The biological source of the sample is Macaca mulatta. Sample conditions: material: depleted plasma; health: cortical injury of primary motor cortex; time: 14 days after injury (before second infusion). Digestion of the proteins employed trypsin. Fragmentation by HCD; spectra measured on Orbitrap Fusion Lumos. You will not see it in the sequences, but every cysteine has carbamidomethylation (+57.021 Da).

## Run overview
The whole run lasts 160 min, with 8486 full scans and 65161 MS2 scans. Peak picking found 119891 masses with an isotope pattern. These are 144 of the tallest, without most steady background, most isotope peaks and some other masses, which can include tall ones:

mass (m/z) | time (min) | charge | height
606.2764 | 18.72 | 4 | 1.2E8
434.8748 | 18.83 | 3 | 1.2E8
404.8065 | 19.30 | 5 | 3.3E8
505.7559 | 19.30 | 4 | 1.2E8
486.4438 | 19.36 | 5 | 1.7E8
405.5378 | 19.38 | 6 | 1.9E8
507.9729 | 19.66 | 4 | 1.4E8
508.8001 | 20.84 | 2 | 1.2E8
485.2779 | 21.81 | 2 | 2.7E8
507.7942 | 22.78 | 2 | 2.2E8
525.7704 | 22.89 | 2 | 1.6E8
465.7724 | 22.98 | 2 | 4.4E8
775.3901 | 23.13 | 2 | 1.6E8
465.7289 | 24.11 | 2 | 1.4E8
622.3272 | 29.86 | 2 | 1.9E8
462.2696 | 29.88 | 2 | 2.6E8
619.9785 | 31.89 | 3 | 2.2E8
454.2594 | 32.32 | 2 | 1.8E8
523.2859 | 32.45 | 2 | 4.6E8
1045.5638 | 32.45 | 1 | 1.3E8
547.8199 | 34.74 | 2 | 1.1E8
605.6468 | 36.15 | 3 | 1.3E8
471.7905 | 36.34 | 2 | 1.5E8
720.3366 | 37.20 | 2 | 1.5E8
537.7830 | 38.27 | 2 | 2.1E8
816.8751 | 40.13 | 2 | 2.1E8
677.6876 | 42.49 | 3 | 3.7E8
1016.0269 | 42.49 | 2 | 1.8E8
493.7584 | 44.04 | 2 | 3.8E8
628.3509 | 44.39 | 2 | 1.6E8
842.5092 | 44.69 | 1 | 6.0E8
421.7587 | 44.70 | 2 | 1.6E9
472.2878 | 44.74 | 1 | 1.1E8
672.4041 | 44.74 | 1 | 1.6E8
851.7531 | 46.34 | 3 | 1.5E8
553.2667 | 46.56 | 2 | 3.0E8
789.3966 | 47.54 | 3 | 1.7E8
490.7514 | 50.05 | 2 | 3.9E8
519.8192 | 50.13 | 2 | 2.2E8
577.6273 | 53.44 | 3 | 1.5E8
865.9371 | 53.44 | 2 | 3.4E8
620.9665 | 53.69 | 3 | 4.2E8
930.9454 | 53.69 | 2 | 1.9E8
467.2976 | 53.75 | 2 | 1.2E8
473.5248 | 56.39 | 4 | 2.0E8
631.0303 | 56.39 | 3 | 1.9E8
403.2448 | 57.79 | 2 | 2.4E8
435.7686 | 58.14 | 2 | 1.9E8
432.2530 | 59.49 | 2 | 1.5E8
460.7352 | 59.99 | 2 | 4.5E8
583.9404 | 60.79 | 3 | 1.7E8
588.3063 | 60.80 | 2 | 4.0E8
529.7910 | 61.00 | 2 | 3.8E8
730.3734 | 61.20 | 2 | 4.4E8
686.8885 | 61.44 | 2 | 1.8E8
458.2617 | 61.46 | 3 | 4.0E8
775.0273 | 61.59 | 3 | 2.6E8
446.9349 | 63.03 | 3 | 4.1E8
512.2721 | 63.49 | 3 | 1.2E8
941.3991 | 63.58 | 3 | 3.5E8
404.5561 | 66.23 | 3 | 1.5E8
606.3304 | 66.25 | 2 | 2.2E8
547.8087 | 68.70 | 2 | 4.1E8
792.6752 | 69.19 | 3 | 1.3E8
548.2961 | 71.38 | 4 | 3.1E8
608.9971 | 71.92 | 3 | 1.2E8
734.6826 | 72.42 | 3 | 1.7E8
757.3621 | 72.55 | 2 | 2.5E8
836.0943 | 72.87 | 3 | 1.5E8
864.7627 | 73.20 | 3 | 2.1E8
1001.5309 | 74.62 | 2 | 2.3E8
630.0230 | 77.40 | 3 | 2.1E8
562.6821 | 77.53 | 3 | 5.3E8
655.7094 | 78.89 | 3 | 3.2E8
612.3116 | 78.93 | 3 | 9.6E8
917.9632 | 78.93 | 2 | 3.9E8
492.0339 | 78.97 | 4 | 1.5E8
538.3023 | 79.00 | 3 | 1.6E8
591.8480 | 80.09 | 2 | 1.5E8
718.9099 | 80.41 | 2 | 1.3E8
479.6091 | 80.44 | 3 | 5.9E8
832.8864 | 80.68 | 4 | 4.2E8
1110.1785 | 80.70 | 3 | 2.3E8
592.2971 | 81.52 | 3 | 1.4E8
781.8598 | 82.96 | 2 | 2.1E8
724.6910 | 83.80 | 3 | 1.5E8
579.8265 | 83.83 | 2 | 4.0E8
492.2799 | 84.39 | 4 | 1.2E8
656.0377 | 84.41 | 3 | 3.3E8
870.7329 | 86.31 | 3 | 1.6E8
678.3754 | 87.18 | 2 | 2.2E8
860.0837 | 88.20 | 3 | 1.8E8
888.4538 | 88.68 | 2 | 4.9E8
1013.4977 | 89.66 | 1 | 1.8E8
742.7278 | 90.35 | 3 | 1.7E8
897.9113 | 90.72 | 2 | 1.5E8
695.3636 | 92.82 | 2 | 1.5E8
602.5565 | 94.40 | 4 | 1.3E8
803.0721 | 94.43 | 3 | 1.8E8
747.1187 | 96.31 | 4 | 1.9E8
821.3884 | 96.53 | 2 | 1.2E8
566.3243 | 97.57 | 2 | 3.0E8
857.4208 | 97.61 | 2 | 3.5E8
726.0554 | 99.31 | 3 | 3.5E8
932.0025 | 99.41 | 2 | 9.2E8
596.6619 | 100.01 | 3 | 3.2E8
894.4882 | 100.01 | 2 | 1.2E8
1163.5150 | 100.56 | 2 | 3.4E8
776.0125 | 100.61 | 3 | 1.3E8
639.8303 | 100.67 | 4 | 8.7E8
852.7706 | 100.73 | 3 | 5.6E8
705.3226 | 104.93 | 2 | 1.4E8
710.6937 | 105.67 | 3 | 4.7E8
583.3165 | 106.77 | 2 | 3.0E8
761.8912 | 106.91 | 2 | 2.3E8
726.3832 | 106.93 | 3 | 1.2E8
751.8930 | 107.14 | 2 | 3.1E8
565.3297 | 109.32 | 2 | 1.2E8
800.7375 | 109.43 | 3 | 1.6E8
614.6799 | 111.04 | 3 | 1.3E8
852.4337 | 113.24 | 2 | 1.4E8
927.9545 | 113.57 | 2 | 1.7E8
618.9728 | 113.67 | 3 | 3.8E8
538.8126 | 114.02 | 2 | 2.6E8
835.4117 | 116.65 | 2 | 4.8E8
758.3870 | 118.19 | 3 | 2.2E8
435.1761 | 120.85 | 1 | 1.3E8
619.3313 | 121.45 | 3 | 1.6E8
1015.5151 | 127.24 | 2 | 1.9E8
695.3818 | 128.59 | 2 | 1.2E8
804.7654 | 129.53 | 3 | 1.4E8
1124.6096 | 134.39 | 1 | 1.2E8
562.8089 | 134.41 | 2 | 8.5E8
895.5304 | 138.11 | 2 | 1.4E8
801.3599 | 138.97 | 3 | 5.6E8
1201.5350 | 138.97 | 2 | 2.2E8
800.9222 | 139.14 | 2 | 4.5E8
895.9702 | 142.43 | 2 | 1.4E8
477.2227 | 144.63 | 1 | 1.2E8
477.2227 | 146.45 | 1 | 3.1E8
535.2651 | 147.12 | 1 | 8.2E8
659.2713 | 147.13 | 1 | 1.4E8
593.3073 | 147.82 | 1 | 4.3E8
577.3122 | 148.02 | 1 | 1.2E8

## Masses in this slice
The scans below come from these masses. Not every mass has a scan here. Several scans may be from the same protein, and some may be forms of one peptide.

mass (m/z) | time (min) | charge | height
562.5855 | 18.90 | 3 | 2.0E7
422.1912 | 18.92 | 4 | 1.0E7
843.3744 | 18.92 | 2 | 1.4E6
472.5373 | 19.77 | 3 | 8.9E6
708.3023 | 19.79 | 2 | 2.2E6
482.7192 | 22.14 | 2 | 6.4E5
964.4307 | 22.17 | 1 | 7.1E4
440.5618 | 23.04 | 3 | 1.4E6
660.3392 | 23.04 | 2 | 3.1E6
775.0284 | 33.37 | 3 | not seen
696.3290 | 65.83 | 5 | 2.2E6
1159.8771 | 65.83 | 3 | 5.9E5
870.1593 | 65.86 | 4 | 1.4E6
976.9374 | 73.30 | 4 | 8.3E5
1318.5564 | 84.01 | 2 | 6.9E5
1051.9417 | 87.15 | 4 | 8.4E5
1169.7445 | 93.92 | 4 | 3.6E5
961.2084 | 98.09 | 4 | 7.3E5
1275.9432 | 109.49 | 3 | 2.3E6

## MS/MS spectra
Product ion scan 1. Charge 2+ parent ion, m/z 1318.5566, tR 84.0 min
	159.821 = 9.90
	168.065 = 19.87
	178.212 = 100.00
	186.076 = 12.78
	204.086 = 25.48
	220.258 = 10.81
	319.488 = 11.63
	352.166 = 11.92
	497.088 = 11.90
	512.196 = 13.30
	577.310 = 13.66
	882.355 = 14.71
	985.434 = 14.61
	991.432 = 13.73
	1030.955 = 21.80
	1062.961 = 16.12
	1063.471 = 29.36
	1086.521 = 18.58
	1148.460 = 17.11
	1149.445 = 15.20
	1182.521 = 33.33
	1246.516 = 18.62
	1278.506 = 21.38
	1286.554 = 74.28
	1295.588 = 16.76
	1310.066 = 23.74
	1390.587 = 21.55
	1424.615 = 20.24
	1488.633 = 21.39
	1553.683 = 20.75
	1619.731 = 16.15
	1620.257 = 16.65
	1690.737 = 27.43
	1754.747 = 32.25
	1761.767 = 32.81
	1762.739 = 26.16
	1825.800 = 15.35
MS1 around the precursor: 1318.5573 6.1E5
Interpreted peaks: 352.166 b3 | 512.196 b4 | 577.310 y5-CH4SO | 882.355 b8 | 985.434 y8 | 1030.955 y18-CH4SO++ | 1062.961 y18++ | 1063.471 y18++ iso1 | 1148.460 b10 | 1182.521 y10-CH4SO | 1246.516 y10 | 1286.554 parent-CH4SO++ | 1390.587 b12 | 1488.633 y12 | 1553.683 y13-CH4SO | 1690.737 y14-CH4SO | 1754.747 y14 | 1825.800 y15
Putative peptide: FGFCPMAAHEEICTTNEGVM[+15.9949]YR (very likely, 90%)
Source protein: Fibronectin (FN1, G7N8U7)

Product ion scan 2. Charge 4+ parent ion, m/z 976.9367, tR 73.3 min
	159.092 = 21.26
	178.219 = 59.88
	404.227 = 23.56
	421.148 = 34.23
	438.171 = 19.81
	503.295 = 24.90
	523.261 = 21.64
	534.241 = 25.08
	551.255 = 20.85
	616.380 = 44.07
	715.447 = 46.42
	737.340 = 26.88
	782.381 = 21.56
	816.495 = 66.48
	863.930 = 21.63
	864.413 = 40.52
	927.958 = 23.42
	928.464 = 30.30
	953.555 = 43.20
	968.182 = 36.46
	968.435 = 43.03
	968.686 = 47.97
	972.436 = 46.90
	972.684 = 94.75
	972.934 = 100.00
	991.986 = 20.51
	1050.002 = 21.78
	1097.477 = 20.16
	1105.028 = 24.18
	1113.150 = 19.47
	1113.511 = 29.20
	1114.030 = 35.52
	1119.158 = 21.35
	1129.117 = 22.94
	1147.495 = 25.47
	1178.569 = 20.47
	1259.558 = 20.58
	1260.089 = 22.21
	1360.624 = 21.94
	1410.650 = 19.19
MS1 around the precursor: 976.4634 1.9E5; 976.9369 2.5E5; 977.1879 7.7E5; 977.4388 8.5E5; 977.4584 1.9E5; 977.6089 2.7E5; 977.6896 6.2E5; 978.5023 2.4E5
Interpreted peaks: 159.092 immonium W | 404.227 y3 | 421.148 b4-NH3 | 438.171 b4 | 503.295 y4 | 523.261 a5 | 534.241 b5-NH3 | 551.255 b5 | 616.380 y5 | 715.447 y6 | 737.340 b6 | 782.381 y13++ | 816.495 y7 | 863.930 y14++ | 927.958 y15++ | 928.464 y15++ iso1 | 953.555 y8 | 972.436 parent-H2O++++ | 972.684 parent-NH3++++ | 972.934 parent-NH3++++ iso1 | 991.986 y16++ | 1105.028 y18-NH3++ | 1259.558 y31+++ | 1410.650 y23++
Putative peptide: QDGHLWCSTTSNYEQDQKYSFCTDHTVLVQTR (very likely, 90%)
Source protein: Fibronectin (FN1, G7N8U7)

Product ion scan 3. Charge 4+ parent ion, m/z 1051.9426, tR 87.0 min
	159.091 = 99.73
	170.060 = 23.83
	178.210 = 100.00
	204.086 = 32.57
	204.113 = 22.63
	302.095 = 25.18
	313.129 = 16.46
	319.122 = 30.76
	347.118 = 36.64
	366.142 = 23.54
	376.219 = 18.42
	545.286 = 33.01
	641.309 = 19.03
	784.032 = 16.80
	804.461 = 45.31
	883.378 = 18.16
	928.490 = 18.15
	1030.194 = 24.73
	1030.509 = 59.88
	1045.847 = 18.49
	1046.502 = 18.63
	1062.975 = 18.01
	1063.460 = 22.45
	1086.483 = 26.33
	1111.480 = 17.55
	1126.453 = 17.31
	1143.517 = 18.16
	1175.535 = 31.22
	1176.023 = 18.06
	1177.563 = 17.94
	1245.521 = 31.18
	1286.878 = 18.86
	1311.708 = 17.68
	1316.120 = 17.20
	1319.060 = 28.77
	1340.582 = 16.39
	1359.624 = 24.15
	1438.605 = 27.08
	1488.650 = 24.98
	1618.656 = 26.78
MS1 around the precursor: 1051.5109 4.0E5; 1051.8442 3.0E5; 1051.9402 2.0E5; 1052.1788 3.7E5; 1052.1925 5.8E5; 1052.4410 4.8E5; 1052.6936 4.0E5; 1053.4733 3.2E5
Interpreted peaks: 159.091 immonium W | 319.122 a2 | 347.118 b2 | 641.309 y5 | 1062.975 y18++ | 1086.483 y9 | 1359.624 y11 | 1488.650 y12
Putative peptide: WCGTTQNYDADQKFGFCPMAAHEEICTTNEGVM[+15.9949]YR as its M+1 isotope (toss-up, 60%); alternatively another sequence or form (toss-up, 40%)
Source protein: Fibronectin (FN1, G7N8U7), if the peptide is right

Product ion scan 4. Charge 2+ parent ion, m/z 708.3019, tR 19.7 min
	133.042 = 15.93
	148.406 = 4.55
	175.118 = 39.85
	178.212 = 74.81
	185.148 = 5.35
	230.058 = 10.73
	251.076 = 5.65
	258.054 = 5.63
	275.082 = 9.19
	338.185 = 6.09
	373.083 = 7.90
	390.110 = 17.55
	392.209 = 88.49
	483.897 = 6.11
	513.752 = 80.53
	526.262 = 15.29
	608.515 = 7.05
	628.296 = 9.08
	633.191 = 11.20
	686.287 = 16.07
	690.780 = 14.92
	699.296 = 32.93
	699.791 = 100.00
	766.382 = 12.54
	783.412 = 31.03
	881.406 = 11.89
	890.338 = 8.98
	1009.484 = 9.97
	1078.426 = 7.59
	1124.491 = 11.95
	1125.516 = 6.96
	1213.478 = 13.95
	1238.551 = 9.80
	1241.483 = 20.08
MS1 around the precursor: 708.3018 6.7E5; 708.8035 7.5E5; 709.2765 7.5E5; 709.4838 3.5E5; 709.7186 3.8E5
Interpreted peaks: 133.042 a1 | 175.118 y1 | 258.054 b2-NH3 | 275.082 b2 | 338.185 y2 | 373.083 b3-NH3 | 390.110 b3 | 392.209 y6++ | 513.752 y8++ | 526.262 y4 | 628.296 y10++ | 633.191 b5 | 699.296 parent-H2O++ | 699.791 parent-NH3++ | 766.382 y6-NH3 | 783.412 y6 | 881.406 y7-NH3 | 890.338 b7 | 1009.484 y8-NH3 | 1078.426 b9 | 1124.491 y9-NH3 | 1238.551 y10-NH3 | 1241.483 b10
Putative peptide: CNDQDTRTSYR (near certain, 99%)
Source protein: Fibronectin (FN1, G7N8U7)

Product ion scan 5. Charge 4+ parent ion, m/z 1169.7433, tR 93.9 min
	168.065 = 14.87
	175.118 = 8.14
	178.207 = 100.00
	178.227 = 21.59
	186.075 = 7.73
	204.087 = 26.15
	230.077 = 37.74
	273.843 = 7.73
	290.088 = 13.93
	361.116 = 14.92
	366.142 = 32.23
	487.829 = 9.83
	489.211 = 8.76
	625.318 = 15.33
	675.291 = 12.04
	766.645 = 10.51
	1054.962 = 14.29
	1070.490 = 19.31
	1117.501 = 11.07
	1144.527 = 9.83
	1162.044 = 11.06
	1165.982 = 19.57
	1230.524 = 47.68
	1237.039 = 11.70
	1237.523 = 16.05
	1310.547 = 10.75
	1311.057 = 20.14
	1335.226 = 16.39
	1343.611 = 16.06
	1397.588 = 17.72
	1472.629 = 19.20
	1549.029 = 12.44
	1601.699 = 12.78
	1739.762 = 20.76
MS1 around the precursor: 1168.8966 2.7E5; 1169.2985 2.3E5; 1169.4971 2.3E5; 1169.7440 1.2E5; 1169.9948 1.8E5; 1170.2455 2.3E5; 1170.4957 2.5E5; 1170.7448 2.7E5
Interpreted peaks: 175.118 y1 | 230.077 b2 | 361.116 b3 | 489.211 b4 | 625.318 y5 | 675.291 b5 | 1054.962 y18++ | 1070.490 y9 | 1230.524 y10 | 1237.039 y21++ | 1310.547 y22++ | 1311.057 y22++ iso1 | 1343.611 y11 | 1472.629 y12 | 1601.699 y13
Putative peptide: DNMKWCGTTQNYDADQKFGFCPMAAHEEICTTNEGVMYR (very likely, 90%)
Source protein: Fibronectin (FN1, G7N8U7)

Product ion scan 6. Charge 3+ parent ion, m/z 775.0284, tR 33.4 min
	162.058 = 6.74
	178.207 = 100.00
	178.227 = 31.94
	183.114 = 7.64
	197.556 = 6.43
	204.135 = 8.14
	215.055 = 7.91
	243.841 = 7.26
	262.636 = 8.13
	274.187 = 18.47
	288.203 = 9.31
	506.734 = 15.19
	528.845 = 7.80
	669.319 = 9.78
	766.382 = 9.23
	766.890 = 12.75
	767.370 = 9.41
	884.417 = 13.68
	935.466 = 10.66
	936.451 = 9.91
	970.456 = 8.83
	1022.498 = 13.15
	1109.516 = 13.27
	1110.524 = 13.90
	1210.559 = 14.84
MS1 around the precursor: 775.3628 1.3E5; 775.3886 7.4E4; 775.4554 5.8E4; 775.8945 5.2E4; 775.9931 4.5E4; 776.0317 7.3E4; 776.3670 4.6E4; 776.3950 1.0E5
Interpreted peaks: 274.187 y2 | 506.734 b8++ | 884.417 b7 | 935.466 y9 | 1022.498 y10 | 1109.516 y11 | 1110.524 y11 iso1 | 1210.559 y12
Putative peptide: CERHTTVQTTSSGSGPFTDVR (very likely, 90%)
Source protein: Fibronectin (FN1, G7N8U7)

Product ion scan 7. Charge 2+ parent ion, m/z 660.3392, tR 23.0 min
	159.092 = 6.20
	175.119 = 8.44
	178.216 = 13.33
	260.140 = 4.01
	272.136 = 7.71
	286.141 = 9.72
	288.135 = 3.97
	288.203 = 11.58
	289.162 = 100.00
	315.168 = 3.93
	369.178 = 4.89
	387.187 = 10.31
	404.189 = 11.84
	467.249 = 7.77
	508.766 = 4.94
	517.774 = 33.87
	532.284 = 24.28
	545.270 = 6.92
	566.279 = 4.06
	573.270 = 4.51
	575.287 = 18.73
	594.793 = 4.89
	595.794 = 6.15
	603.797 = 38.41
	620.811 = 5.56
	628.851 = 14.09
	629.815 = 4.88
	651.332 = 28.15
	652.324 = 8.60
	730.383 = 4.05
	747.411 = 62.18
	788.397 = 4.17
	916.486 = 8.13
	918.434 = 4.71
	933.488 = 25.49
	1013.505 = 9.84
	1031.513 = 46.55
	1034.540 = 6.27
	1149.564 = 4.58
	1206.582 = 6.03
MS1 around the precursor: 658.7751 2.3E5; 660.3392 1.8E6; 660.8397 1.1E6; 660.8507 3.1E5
Interpreted peaks: 159.092 immonium W | 175.119 y1 | 260.140 int(TW-CO) | 272.136 y2-NH3 | 286.141 b3 | 288.135 int(TW) | 289.162 y2 | 369.178 b4-H2O | 387.187 b4 | 404.189 y3 | 467.249 y7++ | 508.766 y8-H2O++ | 517.774 y8++ | 532.284 y4 | 545.270 a5 | 566.279 y9-H2O++ | 573.270 b5 | 575.287 y9++ | 594.793 y10-H2O++ | 603.797 y10++ | 651.332 parent-H2O++ | 730.383 y6-NH3 | 747.411 y6 | 788.397 b7 | 916.486 b8 | 933.488 y7 | 1013.505 b9-H2O | 1031.513 b9 | 1034.540 y8 | 1149.564 y9 | 1206.582 y10
Putative peptide: IGDTWSKKDNR (near certain, 99%)
Source protein: Fibronectin (FN1, G7N8U7)

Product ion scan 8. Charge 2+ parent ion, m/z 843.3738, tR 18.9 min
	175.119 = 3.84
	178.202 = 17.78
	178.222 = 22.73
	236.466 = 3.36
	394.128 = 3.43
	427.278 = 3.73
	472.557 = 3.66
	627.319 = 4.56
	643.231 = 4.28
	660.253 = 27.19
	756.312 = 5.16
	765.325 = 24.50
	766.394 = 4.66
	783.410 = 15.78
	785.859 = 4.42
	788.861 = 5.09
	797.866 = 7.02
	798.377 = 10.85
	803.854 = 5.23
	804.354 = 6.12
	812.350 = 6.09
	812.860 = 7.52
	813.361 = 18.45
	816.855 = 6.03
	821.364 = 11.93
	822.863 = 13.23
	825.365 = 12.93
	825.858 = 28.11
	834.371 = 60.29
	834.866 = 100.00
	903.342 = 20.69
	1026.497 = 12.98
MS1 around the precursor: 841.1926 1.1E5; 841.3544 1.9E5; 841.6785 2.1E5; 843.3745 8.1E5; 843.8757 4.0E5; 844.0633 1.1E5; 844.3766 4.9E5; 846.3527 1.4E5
Relative to scan 4, the neutral mass is about 270.14 Da heavier. Shared peaks include scan 4's y1 and y6. Moved by the same mass: that scan's b3 to 660.253 (b5 here), b5 to 903.342 (b7 here).
Interpreted peaks: 175.119 y1 | 643.231 b5-NH3 | 660.253 b5 | 756.312 b12++ | 783.410 y6 | 834.371 parent-H2O++ | 834.866 parent-NH3++ | 903.342 b7 | 1026.497 y8
Putative peptide: NRCNDQDTRTSYR (very likely, 90%)
Source protein: Fibronectin (FN1, G7N8U7)

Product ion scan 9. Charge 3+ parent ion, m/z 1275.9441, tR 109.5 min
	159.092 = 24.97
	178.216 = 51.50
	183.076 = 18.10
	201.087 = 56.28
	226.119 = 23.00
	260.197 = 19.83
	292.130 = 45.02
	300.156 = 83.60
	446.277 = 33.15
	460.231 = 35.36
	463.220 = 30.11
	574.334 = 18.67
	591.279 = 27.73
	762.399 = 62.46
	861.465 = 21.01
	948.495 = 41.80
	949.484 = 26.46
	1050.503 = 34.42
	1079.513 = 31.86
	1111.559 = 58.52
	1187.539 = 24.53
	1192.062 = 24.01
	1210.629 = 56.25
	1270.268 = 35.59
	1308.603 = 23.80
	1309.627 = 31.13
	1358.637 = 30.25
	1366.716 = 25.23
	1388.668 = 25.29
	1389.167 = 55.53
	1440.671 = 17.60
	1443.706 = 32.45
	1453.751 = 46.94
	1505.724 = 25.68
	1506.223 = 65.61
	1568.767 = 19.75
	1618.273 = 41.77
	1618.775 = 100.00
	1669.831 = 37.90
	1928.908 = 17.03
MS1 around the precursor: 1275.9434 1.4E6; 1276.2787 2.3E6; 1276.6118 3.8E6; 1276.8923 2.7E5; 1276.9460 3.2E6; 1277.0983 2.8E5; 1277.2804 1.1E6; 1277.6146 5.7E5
Interpreted peaks: 159.092 immonium W | 183.076 b2-H2O | 201.087 b2 | 226.119 int(QP) | 260.197 y2 | 292.130 int(YQ) | 300.156 b3 | 446.277 y3 | 460.231 int(PQPH) | 463.220 b4 | 574.334 y4 | 591.279 b5 | 762.399 y6 | 861.465 y7 | 948.495 y8 | 1050.503 b9 | 1111.559 y9 | 1192.062 y21++ | 1210.629 y10 | 1270.268 parent-NH3+++ | 1308.603 b24++ | 1366.716 y12 | 1388.668 y25++ | 1389.167 y25++ iso1 | 1443.706 b13 | 1453.751 y13 | 1505.724 y27++ | 1506.223 y27++ iso1 | 1568.767 y14 | 1618.273 y29++ | 1618.775 y29++ iso1 | 1669.831 y15 | 1928.908 y17
Putative peptide: EAVYQPQPHPQPAPYGHCVTDSGVVYSVGMQWLK (near certain, 99%)
Source protein: Fibronectin (FN1, G7N8U7)

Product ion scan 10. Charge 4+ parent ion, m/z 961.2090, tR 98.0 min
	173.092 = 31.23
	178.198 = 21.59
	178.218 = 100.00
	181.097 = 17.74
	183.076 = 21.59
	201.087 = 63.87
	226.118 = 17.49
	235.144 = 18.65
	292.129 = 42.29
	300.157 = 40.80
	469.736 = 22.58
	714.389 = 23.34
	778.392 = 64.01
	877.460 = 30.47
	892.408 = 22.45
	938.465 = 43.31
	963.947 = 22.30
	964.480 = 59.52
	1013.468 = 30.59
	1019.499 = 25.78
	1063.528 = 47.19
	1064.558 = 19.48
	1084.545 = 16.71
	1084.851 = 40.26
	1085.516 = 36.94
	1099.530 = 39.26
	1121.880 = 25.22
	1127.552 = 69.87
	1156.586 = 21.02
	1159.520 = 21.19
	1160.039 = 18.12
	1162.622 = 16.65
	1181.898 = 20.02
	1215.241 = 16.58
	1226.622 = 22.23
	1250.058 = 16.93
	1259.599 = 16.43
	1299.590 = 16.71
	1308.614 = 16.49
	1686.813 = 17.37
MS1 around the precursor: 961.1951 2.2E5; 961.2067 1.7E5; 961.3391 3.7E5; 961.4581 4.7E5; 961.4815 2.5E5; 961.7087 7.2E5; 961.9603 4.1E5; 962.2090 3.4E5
Against scan 9, the neutral mass is about 16.00 Da heavier. Shared peaks include scan 9's b2, b3 and b24++. Shifted by that mass: that scan's y6 to 778.392, y7 to 877.460, y8 to 964.480, y9 to 1127.552, y10 to 1226.622.
Interpreted peaks: 173.092 a2 | 183.076 b2-H2O | 201.087 b2 | 300.157 b3 | 714.389 y6-CH4SO | 778.392 y6 | 877.460 y7 | 963.947 y17-H2O++ | 964.480 y8 | 1127.552 y9 | 1162.622 y10-CH4SO | 1226.622 y10 | 1250.058 b23-H2O++ | 1299.590 b24-H2O++ | 1308.614 b24++ | 1686.813 b15-NH3
Putative peptide: EAVYQPQPHPQPAPYGHCVTDSGVVYSVGM[+15.9949]QWLK (toss-up, 60%); alternatively another sequence or form (toss-up, 40%)
Source protein: Fibronectin (FN1, G7N8U7), if the peptide is right

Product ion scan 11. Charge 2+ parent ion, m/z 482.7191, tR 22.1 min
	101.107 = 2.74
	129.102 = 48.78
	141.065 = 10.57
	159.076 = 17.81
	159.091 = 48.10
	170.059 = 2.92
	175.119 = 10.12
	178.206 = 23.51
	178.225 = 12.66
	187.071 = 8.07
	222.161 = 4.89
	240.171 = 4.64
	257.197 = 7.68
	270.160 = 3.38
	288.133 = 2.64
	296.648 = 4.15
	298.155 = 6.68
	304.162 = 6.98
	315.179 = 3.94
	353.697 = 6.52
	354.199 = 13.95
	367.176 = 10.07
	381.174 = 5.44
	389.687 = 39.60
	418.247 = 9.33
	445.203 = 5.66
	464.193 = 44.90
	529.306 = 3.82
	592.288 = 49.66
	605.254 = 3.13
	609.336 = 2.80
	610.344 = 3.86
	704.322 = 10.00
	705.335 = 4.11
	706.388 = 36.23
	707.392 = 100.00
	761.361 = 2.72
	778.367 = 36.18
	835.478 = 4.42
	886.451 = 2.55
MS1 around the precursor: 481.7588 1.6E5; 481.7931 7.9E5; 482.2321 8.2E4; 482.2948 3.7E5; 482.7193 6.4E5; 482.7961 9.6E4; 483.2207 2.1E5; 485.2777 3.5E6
Interpreted peaks: 101.107 immonium K | 159.076 a2 | 159.091 immonium W | 175.119 y1 | 187.071 b2 | 288.133 y4-NH3++ | 296.648 y4++ | 304.162 y2 | 381.174 y5-NH3++ | 389.687 y5++ | 445.203 y6-H2O++ | 464.193 y3 | 592.288 y4 | 778.367 y5
Putative peptide: GEWKCER (near certain, 99%)
Source protein: Fibronectin (FN1, G7N8U7)

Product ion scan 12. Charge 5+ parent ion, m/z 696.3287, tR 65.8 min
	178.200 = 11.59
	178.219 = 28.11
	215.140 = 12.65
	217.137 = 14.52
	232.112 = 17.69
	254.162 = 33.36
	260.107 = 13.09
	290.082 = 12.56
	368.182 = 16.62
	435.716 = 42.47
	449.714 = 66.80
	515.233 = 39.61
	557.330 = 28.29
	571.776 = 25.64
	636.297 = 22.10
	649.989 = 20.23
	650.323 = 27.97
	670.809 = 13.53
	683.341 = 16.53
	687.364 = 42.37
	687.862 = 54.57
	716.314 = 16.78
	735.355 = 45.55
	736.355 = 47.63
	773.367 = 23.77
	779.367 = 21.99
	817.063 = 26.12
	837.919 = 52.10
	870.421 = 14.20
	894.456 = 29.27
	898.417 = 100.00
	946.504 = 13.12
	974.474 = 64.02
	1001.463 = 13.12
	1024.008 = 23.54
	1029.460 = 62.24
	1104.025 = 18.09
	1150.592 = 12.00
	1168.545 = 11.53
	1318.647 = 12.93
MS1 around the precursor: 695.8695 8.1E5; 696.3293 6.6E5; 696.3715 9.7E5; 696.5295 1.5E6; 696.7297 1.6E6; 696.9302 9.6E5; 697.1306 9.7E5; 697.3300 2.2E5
Interpreted peaks: 232.112 int(CV-CO) | 254.162 b2 | 260.107 int(CV) | 290.082 int(EC) | 368.182 b7++ | 449.714 b8++ | 515.233 b9++ | 557.330 y5 | 571.776 b10++ | 636.297 b11++ | 649.989 y17+++ | 650.323 y17+++ iso1 | 716.314 b12++ | 735.355 b7 | 736.355 y19+++ | 779.367 y20+++ | 817.063 y21+++ | 837.919 y15++ | 870.421 a8 | 894.456 y16++ | 898.417 b8 | 946.504 y8 | 974.474 y17++ | 1001.463 a9 | 1024.008 y18++ | 1029.460 b9 | 1104.025 y19++ | 1168.545 y20++ | 1318.647 y11
Putative peptide: RPHETGGYMLECVCLGNGKGEWTCKPIAEK (very likely, 90%)
Source protein: Fibronectin (FN1, G7N8U7)

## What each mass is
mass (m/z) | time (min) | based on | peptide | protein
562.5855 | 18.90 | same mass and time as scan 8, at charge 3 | NRCNDQDTRTSYR | FN1
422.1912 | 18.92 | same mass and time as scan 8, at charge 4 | NRCNDQDTRTSYR | FN1
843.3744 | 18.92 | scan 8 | NRCNDQDTRTSYR | FN1
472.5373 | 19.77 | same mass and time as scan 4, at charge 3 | CNDQDTRTSYR | FN1
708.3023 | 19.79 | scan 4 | CNDQDTRTSYR | FN1
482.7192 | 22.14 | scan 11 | GEWKCER | FN1
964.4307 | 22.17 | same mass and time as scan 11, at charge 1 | GEWKCER | FN1
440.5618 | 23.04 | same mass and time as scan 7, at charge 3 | IGDTWSKKDNR | FN1
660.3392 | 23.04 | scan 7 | IGDTWSKKDNR | FN1
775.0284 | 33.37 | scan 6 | CERHTTVQTTSSGSGPFTDVR | FN1
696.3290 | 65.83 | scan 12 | RPHETGGYMLECVCLGNGKGEWTCKPIAEK | FN1
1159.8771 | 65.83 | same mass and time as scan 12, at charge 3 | RPHETGGYMLECVCLGNGKGEWTCKPIAEK | FN1
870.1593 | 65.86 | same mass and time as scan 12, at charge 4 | RPHETGGYMLECVCLGNGKGEWTCKPIAEK | FN1
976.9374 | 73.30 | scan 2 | QDGHLWCSTTSNYEQDQKYSFCTDHTVLVQTR | FN1
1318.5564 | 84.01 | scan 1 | FGFCPMAAHEEICTTNEGVM[+15.9949]YR | FN1
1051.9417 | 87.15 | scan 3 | WCGTTQNYDADQKFGFCPMAAHEEICTTNEGVM[+15.9949]YR as its M+1 isotope (uncertain) | FN1, if the peptide is right
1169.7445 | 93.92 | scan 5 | DNMKWCGTTQNYDADQKFGFCPMAAHEEICTTNEGVMYR | FN1
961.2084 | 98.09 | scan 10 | EAVYQPQPHPQPAPYGHCVTDSGVVYSVGM[+15.9949]QWLK (uncertain) | FN1, if the peptide is right
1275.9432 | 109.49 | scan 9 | EAVYQPQPHPQPAPYGHCVTDSGVVYSVGMQWLK | FN1

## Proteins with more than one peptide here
- Scans 1, 2, 4, 5, 6, 7, 8, 9, 11 and 12: 10 peptides of Fibronectin (FN1, G7N8U7). These scans cover residues 156-185, 229-252, 266-324, 380-411 and 441-479 of its 2477 residues. Scans 3 and 10 may belong here too.